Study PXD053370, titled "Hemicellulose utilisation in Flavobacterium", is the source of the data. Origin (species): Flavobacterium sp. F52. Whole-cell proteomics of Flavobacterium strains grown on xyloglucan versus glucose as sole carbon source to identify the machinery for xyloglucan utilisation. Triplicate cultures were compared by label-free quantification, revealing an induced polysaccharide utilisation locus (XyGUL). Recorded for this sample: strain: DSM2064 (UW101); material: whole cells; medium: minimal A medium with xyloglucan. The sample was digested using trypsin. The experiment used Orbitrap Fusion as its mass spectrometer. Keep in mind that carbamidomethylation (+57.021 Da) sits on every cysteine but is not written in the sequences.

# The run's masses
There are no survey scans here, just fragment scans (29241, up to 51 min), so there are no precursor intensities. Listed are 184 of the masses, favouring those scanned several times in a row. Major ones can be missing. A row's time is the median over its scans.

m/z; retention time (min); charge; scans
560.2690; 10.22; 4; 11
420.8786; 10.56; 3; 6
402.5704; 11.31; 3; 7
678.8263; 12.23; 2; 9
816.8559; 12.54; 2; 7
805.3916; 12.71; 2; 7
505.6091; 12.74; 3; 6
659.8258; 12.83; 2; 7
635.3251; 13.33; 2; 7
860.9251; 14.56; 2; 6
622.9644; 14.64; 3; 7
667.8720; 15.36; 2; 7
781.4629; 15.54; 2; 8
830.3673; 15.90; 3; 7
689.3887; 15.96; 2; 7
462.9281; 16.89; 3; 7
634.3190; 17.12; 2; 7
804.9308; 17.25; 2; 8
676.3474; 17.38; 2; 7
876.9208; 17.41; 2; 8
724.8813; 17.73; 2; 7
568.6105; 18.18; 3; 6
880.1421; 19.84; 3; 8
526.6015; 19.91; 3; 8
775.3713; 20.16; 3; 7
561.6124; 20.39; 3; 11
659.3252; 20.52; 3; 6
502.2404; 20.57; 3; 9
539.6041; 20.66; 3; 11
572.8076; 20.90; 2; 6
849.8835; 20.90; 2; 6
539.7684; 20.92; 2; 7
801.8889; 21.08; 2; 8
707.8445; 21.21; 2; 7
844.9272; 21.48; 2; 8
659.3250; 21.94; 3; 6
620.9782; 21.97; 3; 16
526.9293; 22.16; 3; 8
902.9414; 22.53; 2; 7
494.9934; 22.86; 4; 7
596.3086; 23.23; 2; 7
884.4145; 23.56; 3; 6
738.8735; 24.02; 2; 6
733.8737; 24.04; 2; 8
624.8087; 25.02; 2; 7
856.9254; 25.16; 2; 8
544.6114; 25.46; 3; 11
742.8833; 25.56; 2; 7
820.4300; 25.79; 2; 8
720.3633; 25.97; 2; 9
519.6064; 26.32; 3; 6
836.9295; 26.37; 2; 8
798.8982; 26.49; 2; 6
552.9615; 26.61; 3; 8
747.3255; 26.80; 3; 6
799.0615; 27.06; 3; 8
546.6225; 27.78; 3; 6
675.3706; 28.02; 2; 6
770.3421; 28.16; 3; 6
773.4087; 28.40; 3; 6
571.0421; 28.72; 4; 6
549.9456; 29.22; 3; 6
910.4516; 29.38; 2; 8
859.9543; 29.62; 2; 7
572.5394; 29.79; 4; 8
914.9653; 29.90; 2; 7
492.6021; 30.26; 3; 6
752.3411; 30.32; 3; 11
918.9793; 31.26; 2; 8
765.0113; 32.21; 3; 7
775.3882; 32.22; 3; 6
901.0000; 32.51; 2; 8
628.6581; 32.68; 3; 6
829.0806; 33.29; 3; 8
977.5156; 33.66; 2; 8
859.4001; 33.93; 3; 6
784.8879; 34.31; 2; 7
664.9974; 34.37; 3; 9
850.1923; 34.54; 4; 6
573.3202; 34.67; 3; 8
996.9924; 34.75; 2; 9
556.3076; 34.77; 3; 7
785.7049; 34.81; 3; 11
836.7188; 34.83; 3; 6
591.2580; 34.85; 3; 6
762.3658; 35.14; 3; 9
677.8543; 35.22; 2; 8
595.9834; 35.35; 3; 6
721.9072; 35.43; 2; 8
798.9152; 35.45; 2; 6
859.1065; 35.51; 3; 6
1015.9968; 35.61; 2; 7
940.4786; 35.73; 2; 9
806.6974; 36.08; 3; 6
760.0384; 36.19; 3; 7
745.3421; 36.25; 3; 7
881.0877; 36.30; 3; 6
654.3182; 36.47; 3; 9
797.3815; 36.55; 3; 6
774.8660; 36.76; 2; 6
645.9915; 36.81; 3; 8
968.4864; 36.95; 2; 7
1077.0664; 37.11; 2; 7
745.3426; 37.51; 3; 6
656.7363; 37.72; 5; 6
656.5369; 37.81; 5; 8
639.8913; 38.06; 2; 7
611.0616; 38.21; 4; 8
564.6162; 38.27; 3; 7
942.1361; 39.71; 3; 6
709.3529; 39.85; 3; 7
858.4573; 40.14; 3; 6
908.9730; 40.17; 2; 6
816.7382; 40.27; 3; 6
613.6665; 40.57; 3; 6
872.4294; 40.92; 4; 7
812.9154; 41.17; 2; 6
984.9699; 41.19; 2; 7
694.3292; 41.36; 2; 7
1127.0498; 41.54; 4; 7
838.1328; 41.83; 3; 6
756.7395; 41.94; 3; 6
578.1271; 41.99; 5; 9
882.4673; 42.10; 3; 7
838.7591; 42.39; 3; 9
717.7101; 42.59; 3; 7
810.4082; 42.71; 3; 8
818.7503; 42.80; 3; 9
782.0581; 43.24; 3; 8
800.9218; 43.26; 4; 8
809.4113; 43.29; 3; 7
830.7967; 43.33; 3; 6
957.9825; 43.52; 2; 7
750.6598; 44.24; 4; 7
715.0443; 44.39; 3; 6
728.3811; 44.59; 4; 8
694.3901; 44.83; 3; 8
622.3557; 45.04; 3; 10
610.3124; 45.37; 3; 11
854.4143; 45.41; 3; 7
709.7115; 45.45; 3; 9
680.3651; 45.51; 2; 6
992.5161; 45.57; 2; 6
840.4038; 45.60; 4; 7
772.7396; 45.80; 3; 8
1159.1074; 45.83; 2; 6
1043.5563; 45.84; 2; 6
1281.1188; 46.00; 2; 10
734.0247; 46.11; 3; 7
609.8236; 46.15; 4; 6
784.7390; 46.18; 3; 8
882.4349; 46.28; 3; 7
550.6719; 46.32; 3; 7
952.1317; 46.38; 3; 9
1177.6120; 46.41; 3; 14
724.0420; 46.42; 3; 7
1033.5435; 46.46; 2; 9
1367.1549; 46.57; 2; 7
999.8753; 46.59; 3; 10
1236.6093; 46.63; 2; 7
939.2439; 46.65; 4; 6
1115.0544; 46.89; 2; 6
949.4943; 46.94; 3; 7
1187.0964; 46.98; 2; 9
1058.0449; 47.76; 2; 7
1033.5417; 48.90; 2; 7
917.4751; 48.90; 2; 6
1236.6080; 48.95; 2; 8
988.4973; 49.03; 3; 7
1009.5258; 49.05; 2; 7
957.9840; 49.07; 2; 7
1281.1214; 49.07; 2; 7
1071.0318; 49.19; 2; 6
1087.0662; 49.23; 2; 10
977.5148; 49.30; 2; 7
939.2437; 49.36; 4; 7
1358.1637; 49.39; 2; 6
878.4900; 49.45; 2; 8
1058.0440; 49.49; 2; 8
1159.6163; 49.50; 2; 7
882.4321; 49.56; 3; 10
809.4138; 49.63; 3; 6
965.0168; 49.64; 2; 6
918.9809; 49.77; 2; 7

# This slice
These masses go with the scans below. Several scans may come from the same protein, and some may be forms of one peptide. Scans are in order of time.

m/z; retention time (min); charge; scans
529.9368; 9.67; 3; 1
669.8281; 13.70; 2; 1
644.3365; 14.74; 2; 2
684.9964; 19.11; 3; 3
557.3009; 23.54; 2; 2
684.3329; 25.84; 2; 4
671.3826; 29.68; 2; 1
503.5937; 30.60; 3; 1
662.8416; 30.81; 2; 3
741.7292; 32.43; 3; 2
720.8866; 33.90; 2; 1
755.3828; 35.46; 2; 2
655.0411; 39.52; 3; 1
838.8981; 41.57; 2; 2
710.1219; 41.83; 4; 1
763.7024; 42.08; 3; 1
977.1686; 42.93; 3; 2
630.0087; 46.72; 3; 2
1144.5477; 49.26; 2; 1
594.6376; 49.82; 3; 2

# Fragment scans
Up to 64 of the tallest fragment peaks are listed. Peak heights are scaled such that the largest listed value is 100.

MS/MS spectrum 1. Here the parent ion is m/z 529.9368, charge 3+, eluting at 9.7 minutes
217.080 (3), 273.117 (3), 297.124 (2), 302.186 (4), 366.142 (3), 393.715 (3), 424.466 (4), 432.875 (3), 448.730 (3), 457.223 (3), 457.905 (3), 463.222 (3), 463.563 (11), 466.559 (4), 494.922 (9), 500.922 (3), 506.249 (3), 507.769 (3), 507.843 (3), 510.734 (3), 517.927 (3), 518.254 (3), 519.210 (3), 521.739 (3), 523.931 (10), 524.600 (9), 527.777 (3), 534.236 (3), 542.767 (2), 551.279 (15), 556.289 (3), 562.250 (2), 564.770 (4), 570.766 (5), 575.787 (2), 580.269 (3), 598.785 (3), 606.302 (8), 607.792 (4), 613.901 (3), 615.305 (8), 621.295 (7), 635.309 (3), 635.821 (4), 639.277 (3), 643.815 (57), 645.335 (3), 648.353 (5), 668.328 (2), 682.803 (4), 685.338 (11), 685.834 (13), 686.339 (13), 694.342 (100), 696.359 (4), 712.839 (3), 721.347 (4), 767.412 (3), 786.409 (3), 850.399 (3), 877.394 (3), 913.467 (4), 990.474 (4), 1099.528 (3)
Matched peaks:
int GQS 273.117
y7-NH3 2+ 448.730
y13 3+ 500.922
y8 2+ 507.769
precursor-H2O 3+ 523.931
y9-NH3 2+ 542.767
y9 2+ 551.279
y10-H2O 2+ 606.302
y10 2+ 615.305
y11-NH3 2+ 635.309
y11 2+ 643.815
y5 648.353
y12-H2O 2+ 685.338
y12-NH3 2+ 685.834
y12-NH3 2+ isotope 686.339
y12 2+ 694.342
b13-NH3 2+ 712.839
b13 2+ 721.347
y7 913.467
Hits: {"SLTGQSTQHHIHNK": "very strong"}

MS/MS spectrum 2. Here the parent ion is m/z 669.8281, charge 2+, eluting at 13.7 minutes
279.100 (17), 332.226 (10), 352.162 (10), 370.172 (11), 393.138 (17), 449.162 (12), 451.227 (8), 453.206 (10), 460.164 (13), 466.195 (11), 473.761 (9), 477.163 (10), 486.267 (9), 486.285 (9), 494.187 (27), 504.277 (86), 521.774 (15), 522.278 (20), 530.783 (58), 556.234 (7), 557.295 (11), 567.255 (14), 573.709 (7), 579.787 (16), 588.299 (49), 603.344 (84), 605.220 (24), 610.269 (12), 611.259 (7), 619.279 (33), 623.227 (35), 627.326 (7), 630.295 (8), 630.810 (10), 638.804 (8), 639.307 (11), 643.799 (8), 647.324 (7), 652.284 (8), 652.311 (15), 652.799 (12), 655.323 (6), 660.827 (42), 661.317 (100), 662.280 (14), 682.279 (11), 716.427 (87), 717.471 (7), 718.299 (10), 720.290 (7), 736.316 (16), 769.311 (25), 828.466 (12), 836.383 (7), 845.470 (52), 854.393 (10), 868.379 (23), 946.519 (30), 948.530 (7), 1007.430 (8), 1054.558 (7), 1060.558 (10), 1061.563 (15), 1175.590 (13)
Matched peaks:
b2 279.100
y3 332.226
b3 393.138
int DNTE 460.164
a4 466.195
y9 2+ 473.761
b4-NH3 477.163
y5-H2O 486.267
b4 494.187
y5 504.277
y10-H2O 2+ 521.774
y10-NH3 2+ 522.278
y10 2+ 530.783
y11-NH3 2+ 579.787
y11 2+ 588.299
y6 603.344
b5-H2O 605.220
b5 623.227
precursor-H2O 2+ 660.827
precursor-NH3 2+ 661.317
y7 716.427
b6-H2O 718.299
b6 736.316
y8 845.470
y9 946.519
b9 1007.430
y10 1060.558
y11 1175.590
Hits: {"YDNTEIVGDKGK": "very strong"}

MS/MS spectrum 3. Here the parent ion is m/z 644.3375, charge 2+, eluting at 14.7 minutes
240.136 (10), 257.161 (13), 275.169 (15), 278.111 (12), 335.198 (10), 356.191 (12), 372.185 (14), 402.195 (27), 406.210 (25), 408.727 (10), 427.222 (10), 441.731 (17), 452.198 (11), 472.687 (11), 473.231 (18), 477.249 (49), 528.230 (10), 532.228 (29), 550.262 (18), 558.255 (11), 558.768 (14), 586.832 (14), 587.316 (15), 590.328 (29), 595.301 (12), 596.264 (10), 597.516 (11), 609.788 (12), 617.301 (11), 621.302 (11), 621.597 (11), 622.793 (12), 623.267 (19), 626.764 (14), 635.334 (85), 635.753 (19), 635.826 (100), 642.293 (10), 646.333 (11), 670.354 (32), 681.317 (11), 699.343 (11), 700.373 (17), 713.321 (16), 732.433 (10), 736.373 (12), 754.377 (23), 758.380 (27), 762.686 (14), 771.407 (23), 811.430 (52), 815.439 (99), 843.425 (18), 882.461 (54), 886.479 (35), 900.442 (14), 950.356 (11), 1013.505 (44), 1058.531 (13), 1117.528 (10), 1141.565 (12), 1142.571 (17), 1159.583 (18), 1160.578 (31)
Matched peaks:
y2-H2O 257.161
y2 275.169
b4 402.195
y3 406.210
b9 2+ 441.731
b5 473.231
y4 477.249
y5 590.328
precursor-H2O 2+ 635.334
precursor-NH3 2+ 635.826
b7-NH3 681.317
b8 811.430
y7 815.439
b9 882.461
y8 886.479
b10 1013.505
y10 1058.531
b11 1141.565
b11 isotope 1142.571
y11 1159.583
Hits: {"KTGDAPQIAMQK": "very strong"}

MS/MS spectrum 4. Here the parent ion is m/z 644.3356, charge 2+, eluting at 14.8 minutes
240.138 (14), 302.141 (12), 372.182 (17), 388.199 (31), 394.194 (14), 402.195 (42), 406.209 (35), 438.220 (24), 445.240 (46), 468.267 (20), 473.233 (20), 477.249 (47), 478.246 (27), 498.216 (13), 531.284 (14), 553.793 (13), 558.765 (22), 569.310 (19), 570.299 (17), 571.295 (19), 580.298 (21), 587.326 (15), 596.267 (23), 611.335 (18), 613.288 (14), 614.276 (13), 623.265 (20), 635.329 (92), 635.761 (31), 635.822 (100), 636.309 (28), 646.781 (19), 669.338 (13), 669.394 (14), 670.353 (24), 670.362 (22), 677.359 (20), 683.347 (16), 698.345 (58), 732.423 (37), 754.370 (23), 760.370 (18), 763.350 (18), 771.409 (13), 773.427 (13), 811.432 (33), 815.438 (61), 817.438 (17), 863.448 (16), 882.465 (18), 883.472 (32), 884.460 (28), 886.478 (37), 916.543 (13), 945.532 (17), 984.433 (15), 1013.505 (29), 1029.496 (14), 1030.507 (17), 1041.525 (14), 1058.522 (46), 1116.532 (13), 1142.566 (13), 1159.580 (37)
The same precursor as scan 3 and at about the same time. Shared peaks include scan 3's b9, b10, y3, y4, y7, y8, y10 and y11.
Matched peaks:
y3-H2O 388.199
b4 402.195
y3 406.209
a5 445.240
b5 473.233
y4 477.249
b6 570.299
b11 2+ 571.295
y11 2+ 580.298
precursor-H2O 2+ 635.329
precursor-NH3 2+ 635.822
int PQIAMQ 669.338
a7 670.353
b7 698.345
b8 811.432
y7 815.438
b9 882.465
y8 886.478
b10 1013.505
y10 1058.522
y11-NH3 1142.566
y11 1159.580
Hits: {"KTGDAPQIAMQK": "very strong"}

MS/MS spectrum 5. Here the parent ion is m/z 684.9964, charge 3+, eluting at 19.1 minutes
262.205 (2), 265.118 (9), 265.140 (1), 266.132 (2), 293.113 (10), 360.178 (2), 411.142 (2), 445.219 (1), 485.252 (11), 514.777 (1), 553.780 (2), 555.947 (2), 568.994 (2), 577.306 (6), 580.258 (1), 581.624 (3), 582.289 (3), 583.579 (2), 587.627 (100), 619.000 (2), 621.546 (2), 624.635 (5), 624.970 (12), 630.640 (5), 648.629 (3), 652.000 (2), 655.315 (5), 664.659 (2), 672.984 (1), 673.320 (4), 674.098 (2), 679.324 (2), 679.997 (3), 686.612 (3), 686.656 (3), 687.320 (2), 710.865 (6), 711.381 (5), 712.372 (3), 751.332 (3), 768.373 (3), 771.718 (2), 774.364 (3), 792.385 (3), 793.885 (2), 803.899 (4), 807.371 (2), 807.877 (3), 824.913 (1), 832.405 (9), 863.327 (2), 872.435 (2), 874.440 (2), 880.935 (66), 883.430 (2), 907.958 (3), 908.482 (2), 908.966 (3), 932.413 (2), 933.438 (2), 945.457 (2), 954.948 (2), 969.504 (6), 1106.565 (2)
Matched peaks:
a2 265.118
b2 293.113
y9 2+ 485.252
y10 2+ 553.780
y16 3+ 587.627
y17 3+ 630.640
int PGADWK 655.315
precursor-NH3 3+ 679.324
y12 2+ 710.865
y13 2+ 768.373
y14 2+ 803.899
y15 2+ 832.405
y8 872.435
y16 2+ 880.935
y17 2+ 945.457
y9 969.504
y10 1106.565
Hits: {"YEPGADWKHPEGPQSNIK": "very strong"}

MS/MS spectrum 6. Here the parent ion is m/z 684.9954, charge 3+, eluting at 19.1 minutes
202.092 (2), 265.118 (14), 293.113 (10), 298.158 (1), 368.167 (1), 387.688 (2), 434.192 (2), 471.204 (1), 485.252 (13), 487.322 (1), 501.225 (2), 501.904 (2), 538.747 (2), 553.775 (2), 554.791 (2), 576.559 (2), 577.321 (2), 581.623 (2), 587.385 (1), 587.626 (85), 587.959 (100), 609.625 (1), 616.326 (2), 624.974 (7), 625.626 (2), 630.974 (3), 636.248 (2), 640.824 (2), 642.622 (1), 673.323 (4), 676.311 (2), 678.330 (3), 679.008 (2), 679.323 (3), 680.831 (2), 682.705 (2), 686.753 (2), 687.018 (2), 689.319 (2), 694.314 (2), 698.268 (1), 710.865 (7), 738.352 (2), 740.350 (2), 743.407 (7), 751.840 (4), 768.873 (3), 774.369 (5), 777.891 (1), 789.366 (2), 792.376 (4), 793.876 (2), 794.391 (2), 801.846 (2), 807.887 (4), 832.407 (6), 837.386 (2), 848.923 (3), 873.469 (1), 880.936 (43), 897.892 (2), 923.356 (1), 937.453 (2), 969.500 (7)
Same precursor as scan 5 and at about the same time. Recurring here: that scan's b2, y9, y9 2+, y10 2+, y12 2+, y15 2+, y16 2+ and y16 3+.
Matched peaks:
a2 265.118
b2 293.113
y9 2+ 485.252
y10 2+ 553.775
y16 3+ 587.626
y16 3+ isotope 587.959
precursor-NH3 3+ 679.323
y12 2+ 710.865
y7 743.407
y15 2+ 832.407
y16 2+ 880.936
y9 969.500
Hits: {"YEPGADWKHPEGPQSNIK": "strong"}

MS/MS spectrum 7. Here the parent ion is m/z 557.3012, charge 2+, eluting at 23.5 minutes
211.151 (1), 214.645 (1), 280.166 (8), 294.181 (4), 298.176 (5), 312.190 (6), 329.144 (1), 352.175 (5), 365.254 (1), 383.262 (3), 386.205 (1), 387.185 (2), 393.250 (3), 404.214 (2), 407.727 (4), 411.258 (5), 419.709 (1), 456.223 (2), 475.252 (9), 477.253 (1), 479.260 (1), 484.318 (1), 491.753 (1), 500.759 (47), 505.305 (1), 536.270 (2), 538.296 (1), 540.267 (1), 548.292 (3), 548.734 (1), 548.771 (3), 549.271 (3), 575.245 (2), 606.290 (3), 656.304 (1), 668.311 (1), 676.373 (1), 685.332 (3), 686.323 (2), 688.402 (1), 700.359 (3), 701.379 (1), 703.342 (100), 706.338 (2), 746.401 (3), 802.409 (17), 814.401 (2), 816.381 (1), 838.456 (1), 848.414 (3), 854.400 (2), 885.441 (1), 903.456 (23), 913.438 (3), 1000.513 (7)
Matched peaks:
int PTV-H2O 280.166
b3-H2O 294.181
int PTV 298.176
b3 312.190
int AQE 329.144
y6 2+ 352.175
a4 383.262
y3-H2O 386.205
y3-NH3 387.185
b4-H2O 393.250
y3 404.214
b4 411.258
y4 475.252
y9-H2O 2+ 491.753
y9 2+ 500.759
precursor-H2O 2+ 548.292
y5 606.290
y6-H2O 685.332
y6-NH3 686.323
y6 703.342
y7 802.409
b8 838.456
y8-H2O 885.441
y8 903.456
y9 1000.513
Hits: {"IPTVPMAQEK": "very strong"}

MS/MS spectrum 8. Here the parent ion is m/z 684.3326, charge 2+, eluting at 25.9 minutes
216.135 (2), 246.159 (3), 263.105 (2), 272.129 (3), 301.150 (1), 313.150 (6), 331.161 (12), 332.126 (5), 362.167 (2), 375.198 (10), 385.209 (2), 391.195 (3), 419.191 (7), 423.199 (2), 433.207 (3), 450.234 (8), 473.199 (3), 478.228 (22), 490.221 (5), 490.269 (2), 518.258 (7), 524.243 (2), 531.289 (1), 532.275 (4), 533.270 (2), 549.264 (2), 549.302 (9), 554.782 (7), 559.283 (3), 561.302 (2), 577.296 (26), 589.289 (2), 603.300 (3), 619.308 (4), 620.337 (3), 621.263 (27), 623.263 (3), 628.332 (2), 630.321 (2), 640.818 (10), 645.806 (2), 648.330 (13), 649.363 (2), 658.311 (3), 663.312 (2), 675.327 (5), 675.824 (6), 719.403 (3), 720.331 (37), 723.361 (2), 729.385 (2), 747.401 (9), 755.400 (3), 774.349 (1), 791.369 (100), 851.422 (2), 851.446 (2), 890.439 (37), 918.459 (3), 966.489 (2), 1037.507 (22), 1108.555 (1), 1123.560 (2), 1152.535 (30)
Matched peaks:
b2 216.135
y2 246.159
b3-H2O 313.150
b3 331.161
y3 375.198
int KDF 391.195
int DFVA 433.207
a4 450.234
y4-NH3 473.199
b4 478.228
y4 490.221
int KDFV 490.269
a5 549.302
b5-H2O 559.283
b5 577.296
a6 620.337
y5 621.263
b6-H2O 630.321
y11 2+ 640.818
b6 648.330
precursor-H2O 2+ 675.327
precursor-NH3 2+ 675.824
a7 719.403
y6 720.331
b7-H2O 729.385
b7 747.401
y7-NH3 774.349
y7 791.369
y8 890.439
y9 1037.507
y10 1152.535
Hits: {"SKDFVAVMDEAR": "very strong"}

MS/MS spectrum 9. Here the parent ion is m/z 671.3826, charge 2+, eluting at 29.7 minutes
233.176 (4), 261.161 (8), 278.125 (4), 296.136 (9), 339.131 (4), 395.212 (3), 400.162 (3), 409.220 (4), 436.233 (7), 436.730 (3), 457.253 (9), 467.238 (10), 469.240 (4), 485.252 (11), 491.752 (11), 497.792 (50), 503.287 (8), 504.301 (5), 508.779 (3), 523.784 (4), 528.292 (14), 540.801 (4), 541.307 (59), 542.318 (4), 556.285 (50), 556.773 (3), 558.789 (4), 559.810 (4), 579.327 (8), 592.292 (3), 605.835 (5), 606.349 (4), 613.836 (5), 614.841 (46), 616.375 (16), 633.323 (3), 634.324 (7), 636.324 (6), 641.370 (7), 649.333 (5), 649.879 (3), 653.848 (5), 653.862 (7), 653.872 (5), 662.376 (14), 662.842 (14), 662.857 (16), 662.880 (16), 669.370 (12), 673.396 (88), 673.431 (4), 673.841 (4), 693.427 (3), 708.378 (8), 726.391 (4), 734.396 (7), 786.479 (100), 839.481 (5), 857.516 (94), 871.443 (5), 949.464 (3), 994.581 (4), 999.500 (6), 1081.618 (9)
Matched peaks:
b2 261.161
int SHA-H2O 278.125
int SHA 296.136
int SHAL 409.220
a4 457.253
b4-H2O 467.238
b4 485.252
y9 2+ 497.792
y4 503.287
a5 528.292
y10 2+ 541.307
b5 556.285
y11-H2O 2+ 605.835
y11 2+ 614.841
y5 616.375
precursor-H2O 2+ 662.376
precursor-H2O 2+ isotope 662.880
b6 669.370
y6 673.396
b7-H2O 708.378
b7 726.391
y7 786.479
b8 839.481
y8 857.516
y9 994.581
y10 1081.618
Hits: {"IFSHALGLINTR": "very strong"}

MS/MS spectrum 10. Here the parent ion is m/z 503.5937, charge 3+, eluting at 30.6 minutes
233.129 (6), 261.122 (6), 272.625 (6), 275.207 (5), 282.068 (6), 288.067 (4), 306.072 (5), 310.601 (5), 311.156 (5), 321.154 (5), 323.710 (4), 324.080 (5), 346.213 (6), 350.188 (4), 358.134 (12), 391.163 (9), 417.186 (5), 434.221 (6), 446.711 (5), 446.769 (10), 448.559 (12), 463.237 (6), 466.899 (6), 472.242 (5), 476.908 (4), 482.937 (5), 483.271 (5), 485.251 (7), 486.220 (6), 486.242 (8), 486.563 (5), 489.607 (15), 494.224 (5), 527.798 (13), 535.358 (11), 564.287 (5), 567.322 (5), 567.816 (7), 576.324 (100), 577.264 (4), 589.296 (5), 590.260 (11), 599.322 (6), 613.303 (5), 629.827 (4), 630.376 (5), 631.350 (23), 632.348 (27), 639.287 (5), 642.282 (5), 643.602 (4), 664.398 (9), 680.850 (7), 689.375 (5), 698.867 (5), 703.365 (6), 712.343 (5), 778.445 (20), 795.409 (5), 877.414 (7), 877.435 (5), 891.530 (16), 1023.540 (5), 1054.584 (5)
Matched peaks:
int PY-CO 233.129
int PY 261.122
y2 275.207
b3 358.134
int NEF 391.163
y8 2+ 527.798
y4 535.358
y9-H2O 2+ 567.322
y9-NH3 2+ 567.816
y9 2+ 576.324
y10-H2O 2+ 631.350
y5 664.398
y6 778.445
y7 891.530
y8 1054.584
Hits: {"NDQPYINEFLKK": "very strong"}

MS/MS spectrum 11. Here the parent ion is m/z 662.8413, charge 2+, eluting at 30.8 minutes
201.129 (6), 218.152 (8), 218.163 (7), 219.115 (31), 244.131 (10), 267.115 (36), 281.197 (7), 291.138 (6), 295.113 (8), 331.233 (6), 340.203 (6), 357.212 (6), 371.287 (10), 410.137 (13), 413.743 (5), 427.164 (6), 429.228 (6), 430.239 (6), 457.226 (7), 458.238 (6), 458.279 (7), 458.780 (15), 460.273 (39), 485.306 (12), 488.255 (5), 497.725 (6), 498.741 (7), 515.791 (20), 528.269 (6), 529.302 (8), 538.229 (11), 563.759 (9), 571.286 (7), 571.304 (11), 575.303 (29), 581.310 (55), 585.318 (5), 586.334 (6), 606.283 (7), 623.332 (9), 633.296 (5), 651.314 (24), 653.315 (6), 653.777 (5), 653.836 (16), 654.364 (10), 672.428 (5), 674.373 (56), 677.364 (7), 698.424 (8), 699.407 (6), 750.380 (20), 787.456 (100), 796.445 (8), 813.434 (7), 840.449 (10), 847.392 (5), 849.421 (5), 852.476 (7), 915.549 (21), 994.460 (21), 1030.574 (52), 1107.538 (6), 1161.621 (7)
Matched peaks:
y2 218.152
int DK 244.131
a2 267.115
b2 295.113
y3 331.233
int DKL 357.212
b3 410.137
int LVDE 457.226
y8 2+ 458.279
y4 460.273
int MDKL 488.255
b8 2+ 497.725
y9 2+ 515.791
b4 538.229
y5 575.303
y10 2+ 581.310
b5-H2O 633.296
b5 651.314
precursor-H2O 2+ 653.836
y6 674.373
b6 750.380
y7 787.456
b7-H2O 847.392
y8 915.549
b8 994.460
y9 1030.574
b9 1107.538
y10 1161.621
Hits: {"YMDKLVDELAK": "very strong"}

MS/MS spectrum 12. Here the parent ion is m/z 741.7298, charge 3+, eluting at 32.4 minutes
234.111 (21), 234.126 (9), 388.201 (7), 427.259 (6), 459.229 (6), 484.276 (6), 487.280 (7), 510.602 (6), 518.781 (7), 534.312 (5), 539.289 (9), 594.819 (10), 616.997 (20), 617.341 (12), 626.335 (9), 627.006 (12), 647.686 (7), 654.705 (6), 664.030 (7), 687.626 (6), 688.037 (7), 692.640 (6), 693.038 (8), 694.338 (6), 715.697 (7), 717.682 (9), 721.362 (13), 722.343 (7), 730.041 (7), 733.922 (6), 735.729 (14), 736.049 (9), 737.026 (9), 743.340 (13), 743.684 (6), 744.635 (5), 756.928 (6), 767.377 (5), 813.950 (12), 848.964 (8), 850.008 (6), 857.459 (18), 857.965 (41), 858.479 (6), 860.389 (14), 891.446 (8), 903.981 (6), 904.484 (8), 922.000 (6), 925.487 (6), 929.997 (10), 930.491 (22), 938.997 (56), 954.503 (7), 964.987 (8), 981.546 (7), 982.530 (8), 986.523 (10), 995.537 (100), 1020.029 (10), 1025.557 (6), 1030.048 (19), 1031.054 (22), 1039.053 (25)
Matched peaks:
y2 234.111
b4 427.259
int IEIQ 484.276
precursor-H2O 3+ 735.729
precursor-NH3 3+ 736.049
b13 2+ 756.928
b14 2+ 813.950
b15 2+ 857.459
b16-H2O 2+ 929.997
b16-NH3 2+ 930.491
b16 2+ 938.997
b17-H2O 2+ 986.523
b17 2+ 995.537
y17 2+ 1020.029
b18-H2O 2+ 1030.048
b18 2+ 1039.053
Hits: {"AIIEIQKDTIHHLNSYISQ": "strong"}

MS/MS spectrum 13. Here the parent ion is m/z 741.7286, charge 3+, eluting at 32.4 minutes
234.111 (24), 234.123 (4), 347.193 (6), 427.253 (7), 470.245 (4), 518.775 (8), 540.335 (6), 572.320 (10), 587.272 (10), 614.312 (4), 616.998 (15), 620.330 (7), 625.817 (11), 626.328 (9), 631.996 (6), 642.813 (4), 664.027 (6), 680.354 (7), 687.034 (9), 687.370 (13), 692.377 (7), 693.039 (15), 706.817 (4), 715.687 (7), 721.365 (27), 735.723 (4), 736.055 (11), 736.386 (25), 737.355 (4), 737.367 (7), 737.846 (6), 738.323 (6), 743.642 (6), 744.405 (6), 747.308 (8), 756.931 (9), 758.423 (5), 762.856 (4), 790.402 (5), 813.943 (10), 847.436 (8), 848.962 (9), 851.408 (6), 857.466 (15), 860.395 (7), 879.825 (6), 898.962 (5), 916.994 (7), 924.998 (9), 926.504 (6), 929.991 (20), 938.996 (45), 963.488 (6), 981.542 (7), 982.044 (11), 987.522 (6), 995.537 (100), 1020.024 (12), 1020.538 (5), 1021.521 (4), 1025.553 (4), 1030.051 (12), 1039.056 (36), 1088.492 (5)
The same precursor as scan 12 and at about the same time. The peaks in common include that scan's b13 2+, b14 2+, b15 2+, b16 2+, b17 2+, b18 2+, y2 and y17 2+.
Matched peaks:
y2 234.111
y3 347.193
b4 427.253
b5 540.335
y17 3+ 680.354
precursor-H2O 3+ 735.723
precursor-NH3 3+ 736.055
precursor-NH3 3+ isotope 736.386
b13 2+ 756.931
b14 2+ 813.943
b15-NH3 2+ 848.962
b15 2+ 857.466
y15 2+ 898.962
b16-H2O 2+ 929.991
b16 2+ 938.996
y16 2+ 963.488
b17 2+ 995.537
y17 2+ 1020.024
b18-H2O 2+ 1030.051
b18 2+ 1039.056
Hits: {"AIIEIQKDTIHHLNSYISQ": "very strong"}

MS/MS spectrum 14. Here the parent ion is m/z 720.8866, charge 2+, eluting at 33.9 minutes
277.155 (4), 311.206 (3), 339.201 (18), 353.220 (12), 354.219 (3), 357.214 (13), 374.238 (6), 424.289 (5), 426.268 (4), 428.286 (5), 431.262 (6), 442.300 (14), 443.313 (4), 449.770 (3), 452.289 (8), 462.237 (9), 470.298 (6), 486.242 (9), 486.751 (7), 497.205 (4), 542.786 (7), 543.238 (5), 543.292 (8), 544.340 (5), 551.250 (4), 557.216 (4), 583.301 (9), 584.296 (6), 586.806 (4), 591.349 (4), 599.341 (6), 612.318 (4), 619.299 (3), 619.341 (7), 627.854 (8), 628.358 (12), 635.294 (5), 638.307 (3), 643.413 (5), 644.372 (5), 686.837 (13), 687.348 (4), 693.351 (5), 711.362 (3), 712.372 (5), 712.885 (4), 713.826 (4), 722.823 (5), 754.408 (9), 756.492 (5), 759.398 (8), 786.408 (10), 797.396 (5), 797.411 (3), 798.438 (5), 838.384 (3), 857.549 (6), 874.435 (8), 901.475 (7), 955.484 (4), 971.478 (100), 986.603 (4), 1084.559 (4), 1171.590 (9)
Matched peaks:
b4-H2O 339.201
b4 357.214
a5 442.300
b5-H2O 452.289
b5 470.298
y9 2+ 486.242
y10 2+ 542.786
y10 2+ isotope 543.292
y6 644.372
precursor-NH3 2+ 712.372
y7 759.398
b8 797.411
y8 874.435
y9 971.478
y10 1084.559
y11 1171.590
Hits: {"IGVSLPDDGAEIVR": "strong"}
Probable second peptide in the scan: GMGPDQTLVLINGK/2 at m/z 721.89, with y4 431.262, y6 643.413, y7 756.492, y8 857.549

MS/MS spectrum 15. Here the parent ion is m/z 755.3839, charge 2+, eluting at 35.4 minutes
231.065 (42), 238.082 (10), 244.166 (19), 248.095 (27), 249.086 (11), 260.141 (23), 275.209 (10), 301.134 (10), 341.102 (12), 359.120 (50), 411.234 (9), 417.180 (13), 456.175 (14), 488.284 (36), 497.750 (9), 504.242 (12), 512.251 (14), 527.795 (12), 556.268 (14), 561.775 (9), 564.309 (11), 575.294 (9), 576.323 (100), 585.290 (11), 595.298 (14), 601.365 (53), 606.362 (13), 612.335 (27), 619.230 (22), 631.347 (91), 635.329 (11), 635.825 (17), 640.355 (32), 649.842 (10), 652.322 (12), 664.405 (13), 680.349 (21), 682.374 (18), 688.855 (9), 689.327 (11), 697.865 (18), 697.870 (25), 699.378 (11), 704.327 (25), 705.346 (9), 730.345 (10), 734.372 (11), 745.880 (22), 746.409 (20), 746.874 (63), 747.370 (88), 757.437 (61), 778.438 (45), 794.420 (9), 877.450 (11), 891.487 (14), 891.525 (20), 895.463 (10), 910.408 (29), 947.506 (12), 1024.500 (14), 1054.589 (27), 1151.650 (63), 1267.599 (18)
Relative to scan 10, the neutral mass is about 0.99 Da heavier. Recurring here: scan 10's y2, y5, y6, y7, y8, y8 2+ and y9 2+. Shifted by that mass: scan 10's b3 to 359.120.
Matched peaks:
b2 231.065
y2 275.209
b3 359.120
b4 456.175
int INEF 504.242
y8 2+ 527.795
y9 2+ 576.323
b5 619.230
y10-H2O 2+ 631.347
y10 2+ 640.355
y5 664.405
y11-H2O 2+ 688.855
y11 2+ 697.870
precursor-NH3 2+ 746.874
precursor-NH3 2+ isotope 747.370
y6 778.438
y7 891.525
y8 1054.589
y9 1151.650
Hits: {"N(deam)DQPYINEFLKK": "very strong"}

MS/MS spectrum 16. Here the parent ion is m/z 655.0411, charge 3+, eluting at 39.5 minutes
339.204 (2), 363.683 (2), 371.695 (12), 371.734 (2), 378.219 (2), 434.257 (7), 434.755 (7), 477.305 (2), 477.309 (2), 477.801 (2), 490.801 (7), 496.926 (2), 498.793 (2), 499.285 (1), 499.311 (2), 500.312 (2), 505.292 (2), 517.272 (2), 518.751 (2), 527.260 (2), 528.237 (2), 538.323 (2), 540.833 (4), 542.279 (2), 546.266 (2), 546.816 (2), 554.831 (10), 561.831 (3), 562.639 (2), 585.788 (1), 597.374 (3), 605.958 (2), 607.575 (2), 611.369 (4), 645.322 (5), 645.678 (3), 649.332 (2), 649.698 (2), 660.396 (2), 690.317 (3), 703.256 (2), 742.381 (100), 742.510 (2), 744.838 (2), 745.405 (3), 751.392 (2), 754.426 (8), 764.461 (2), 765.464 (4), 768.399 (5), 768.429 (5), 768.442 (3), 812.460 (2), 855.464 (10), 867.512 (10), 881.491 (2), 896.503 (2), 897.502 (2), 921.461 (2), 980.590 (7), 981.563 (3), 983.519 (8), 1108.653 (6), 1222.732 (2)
Matched peaks:
int QIP 339.204
y6 2+ 371.695
b9 2+ 434.257
b9 2+ isotope 434.755
b5-H2O 477.309
b10 2+ 490.801
y4 517.272
int PGGMAI 527.260
b11 2+ 554.831
b12 2+ 611.369
y5 645.322
y6 742.381
b8 754.426
y7 855.464
b9 867.512
b10 980.590
y8 983.519
b11 1108.653
Hits: {"VLKPGGMAILQIPQDLNR": "strong"}

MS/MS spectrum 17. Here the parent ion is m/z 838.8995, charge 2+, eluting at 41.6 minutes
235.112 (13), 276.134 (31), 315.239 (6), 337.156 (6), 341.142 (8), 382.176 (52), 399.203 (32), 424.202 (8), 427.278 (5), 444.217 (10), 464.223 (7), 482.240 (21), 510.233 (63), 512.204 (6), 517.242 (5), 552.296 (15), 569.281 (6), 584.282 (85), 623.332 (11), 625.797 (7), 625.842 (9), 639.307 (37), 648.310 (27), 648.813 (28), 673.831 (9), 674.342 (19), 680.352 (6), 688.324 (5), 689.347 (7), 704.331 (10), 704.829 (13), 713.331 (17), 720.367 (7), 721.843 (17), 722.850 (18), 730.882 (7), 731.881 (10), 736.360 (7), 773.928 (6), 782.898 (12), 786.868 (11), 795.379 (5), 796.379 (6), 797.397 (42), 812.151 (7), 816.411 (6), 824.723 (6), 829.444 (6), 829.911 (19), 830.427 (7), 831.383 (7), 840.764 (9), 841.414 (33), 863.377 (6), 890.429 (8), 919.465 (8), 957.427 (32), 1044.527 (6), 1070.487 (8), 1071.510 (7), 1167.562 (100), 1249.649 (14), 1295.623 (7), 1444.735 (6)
Matched peaks:
int FQ 276.134
b3 382.176
y7 2+ 399.203
a4 482.240
b4 510.233
y4 552.296
y10 2+ 584.282
y5 623.332
y11-H2O 2+ 639.307
y11 2+ 648.310
y11 2+ isotope 648.813
y12-NH3 2+ 713.331
b6 720.367
y12 2+ 721.843
y13-NH3 2+ 786.868
y13 2+ 795.379
y7 797.397
b7-NH3 863.377
y8 957.427
y10 1167.562
y11 1295.623
Hits: {"SFFQPICSSAFMVR": "very strong"}

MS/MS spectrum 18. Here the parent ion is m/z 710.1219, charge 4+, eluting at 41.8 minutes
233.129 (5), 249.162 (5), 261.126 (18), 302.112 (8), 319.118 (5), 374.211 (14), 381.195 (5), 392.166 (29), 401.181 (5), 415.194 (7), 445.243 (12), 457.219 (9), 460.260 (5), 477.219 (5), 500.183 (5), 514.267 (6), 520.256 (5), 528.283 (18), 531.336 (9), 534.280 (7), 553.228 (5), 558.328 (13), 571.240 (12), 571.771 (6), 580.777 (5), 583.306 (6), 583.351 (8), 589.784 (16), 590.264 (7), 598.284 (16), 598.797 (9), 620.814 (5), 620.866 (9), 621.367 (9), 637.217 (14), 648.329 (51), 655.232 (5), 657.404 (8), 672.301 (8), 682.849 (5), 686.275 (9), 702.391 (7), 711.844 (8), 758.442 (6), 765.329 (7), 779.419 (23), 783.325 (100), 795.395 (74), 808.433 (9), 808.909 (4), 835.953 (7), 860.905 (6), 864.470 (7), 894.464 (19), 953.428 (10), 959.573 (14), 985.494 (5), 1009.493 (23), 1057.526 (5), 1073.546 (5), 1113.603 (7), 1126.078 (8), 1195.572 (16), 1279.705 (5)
Matched peaks:
y7 2+ 392.166
int PYIA 445.243
y9 2+ 477.219
int PYIAL 558.328
y5 571.240
int PDDGDH 637.217
y6 686.275
y7 783.325
y9 953.428
Hits: {"TLPYIALVTKPGVTMADLGIPDDGDHK": "weak"}

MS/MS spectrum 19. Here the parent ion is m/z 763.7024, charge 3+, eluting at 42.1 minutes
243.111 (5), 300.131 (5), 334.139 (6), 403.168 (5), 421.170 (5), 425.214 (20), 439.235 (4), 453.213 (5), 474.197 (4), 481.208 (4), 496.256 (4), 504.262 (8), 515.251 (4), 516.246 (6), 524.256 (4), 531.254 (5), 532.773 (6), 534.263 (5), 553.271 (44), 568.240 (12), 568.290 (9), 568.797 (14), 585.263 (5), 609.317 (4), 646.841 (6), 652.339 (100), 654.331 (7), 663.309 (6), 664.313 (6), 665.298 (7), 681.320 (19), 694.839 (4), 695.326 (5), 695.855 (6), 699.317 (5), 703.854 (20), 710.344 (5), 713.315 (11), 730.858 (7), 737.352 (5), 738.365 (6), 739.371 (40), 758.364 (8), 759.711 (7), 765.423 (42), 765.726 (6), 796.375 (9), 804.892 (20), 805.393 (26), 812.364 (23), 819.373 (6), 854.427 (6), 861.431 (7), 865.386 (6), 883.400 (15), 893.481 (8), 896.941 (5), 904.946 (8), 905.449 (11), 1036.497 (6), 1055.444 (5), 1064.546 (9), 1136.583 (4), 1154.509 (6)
Matched peaks:
int GNQ 300.131
b3 334.139
y3 425.214
a4 453.213
b4 481.208
y8 2+ 504.262
y9-NH3 2+ 524.256
y9 2+ 532.773
y4 553.271
b5 568.240
y10 2+ 568.290
y11-NH3 2+ 609.317
y5 652.339
b6-H2O 663.309
b6 681.320
y13-H2O 2+ 694.839
y13 2+ 703.854
y14-NH3 2+ 730.858
y14 2+ 739.371
y6 765.423
y15-NH3 2+ 796.375
y15 2+ 804.892
y15 2+ isotope 805.393
b7 812.364
y16 2+ 861.431
b8-H2O 865.386
b8 883.400
y7 893.481
y17 2+ 904.946
y17 2+ isotope 905.449
b10 1055.444
y9 1064.546
b11 1154.509
Hits: {"AFDFSLMAN(deam)GVAGNQIVQSYR": "strong"}

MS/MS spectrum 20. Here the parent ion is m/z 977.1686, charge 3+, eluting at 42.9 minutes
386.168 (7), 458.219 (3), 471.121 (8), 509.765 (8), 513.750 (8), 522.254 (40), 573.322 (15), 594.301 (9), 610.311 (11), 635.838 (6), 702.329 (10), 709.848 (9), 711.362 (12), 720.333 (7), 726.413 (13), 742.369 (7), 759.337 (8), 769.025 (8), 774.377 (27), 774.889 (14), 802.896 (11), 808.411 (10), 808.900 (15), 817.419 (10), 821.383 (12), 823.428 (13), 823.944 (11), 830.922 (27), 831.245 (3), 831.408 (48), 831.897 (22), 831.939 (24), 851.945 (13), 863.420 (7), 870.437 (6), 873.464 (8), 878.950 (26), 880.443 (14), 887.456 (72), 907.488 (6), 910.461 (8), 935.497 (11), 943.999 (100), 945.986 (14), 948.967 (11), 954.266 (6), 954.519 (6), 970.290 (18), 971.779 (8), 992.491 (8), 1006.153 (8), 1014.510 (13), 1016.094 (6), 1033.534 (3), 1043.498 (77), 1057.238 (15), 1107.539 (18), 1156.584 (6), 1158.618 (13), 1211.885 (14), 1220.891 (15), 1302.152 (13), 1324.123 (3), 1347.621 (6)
Matched peaks:
y9-NH3 2+ 513.750
y9 2+ 522.254
b16 2+ 709.848
b17 2+ 774.377
y7 817.419
b18 2+ 830.922
b9 863.420
b19-NH3 2+ 878.950
b19 2+ 887.456
b20-NH3 2+ 935.497
b20 2+ 943.999
y18 2+ 948.967
b11 1033.534
y9 1043.498
y10 1156.584
Hits: {"DAGHIALNAGIGAGAEEILIPEEDLGLDR": "strong"}

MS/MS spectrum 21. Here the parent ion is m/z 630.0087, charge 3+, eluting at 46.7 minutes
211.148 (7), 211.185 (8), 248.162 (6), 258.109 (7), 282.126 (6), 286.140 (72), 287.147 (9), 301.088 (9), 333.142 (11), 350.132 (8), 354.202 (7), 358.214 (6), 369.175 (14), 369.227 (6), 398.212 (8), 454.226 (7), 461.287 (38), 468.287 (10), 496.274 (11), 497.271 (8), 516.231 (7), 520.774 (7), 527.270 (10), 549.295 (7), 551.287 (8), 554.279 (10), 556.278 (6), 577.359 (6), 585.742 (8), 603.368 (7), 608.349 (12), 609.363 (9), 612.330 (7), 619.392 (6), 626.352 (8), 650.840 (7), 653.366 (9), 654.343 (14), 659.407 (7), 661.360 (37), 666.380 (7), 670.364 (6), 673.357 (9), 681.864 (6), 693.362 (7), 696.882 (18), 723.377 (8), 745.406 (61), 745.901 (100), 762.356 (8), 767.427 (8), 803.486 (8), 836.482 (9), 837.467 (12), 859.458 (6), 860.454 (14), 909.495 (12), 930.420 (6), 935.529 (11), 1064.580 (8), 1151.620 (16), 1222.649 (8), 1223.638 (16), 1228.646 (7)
Matched peaks:
b3 286.140
y3 461.287
b5 496.274
b6-H2O 549.295
y4 608.349
y11 2+ 661.360
b7 666.380
y12 2+ 696.882
y5 723.377
y13 2+ 745.406
y13 2+ isotope 745.901
y6 836.482
y15 2+ 859.458
y7 935.529
y8 1064.580
y9 1151.620
y10 1222.649
Hits: {"GLDLPAVASEVLDFWKK": "very strong"}

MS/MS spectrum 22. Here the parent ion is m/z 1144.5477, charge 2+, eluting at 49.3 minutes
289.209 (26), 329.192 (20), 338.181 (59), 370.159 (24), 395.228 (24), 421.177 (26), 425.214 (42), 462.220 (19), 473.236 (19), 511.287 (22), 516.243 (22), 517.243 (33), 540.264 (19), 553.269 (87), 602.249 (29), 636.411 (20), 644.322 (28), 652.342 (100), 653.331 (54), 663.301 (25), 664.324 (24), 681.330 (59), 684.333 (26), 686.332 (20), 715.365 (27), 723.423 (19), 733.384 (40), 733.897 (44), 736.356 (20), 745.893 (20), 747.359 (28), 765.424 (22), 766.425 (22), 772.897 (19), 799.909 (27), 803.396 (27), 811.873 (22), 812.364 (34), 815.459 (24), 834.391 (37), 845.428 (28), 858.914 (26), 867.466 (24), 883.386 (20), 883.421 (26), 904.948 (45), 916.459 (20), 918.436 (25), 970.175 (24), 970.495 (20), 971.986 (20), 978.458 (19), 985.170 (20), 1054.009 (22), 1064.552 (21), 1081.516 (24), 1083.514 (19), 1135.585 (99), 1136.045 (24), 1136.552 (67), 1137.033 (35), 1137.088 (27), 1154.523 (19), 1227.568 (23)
Relative to scan 19, the neutral mass is about 1.00 Da lighter. Recurring here: scan 19's b6, b7, y3, y4, y5, y6 and y9.
Matched peaks:
y2 338.181
y3 425.214
y4 553.269
y5 652.342
a6 653.331
b6 681.330
y6 765.424
y6 isotope 766.425
b7 812.364
y9 1064.552
y10 1135.585
precursor-NH3 2+ 1136.045
Hits: {"AFDFSLMANGVAGNQIVQSYR": "strong"}

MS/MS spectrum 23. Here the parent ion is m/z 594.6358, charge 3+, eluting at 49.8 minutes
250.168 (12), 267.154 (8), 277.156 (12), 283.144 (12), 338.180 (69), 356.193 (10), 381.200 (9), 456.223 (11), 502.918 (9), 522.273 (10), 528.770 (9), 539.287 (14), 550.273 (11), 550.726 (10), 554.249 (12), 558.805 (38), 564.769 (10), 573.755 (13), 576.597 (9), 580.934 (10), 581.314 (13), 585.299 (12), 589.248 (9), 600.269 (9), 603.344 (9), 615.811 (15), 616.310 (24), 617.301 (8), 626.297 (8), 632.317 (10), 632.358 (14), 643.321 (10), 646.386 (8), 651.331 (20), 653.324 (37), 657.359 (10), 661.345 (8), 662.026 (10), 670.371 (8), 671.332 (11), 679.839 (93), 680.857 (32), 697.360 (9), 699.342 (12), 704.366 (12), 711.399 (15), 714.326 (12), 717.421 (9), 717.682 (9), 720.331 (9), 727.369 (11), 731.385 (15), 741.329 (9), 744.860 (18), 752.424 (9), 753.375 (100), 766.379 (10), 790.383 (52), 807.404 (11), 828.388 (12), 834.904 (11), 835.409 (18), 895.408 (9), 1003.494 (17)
Matched peaks:
b2 277.156
y2 338.180
int GANL 356.193
y9-NH3 2+ 550.273
y4 554.249
y10 2+ 615.811
y11 2+ 651.331
y5 653.324
y12-NH3 2+ 671.332
y12 2+ 679.839
y13-NH3 2+ 744.860
y13 2+ 753.375
y6 790.383
y14 2+ 834.904
y14 2+ isotope 835.409
y8 1003.494
Hits: {"LYFGANLNVHVTDYR": "very strong"}

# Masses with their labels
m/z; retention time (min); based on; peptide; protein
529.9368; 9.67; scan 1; SLTGQSTQHHIHNK; -
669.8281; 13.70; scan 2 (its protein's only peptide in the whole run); YDNTEIVGDKGK; Predicted dehydrogenase (A0ABY0L9T3) (rests on one peptide)
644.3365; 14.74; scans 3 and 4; KTGDAPQIAMQK; -
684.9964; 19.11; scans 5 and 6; YEPGADWKHPEGPQSNIK; -
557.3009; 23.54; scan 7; IPTVPMAQEK; -
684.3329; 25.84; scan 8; SKDFVAVMDEAR; -
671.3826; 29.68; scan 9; IFSHALGLINTR; -
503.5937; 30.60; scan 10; NDQPYINEFLKK; -
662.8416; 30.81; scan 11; YMDKLVDELAK; -
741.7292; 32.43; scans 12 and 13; AIIEIQKDTIHHLNSYISQ; -
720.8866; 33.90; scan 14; IGVSLPDDGAEIVR; -
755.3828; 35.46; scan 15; N(deam)DQPYINEFLKK; -
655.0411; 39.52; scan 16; VLKPGGMAILQIPQDLNR; -
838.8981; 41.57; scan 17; SFFQPICSSAFMVR; -
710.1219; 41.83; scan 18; TLPYIALVTKPGVTMADLGIPDDGDHK (uncertain); -
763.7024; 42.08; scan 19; AFDFSLMAN(deam)GVAGNQIVQSYR; -
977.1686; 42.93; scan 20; DAGHIALNAGIGAGAEEILIPEEDLGLDR; pfkA
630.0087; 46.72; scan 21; GLDLPAVASEVLDFWKK; -
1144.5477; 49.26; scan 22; AFDFSLMANGVAGNQIVQSYR; -
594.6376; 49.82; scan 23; LYFGANLNVHVTDYR; -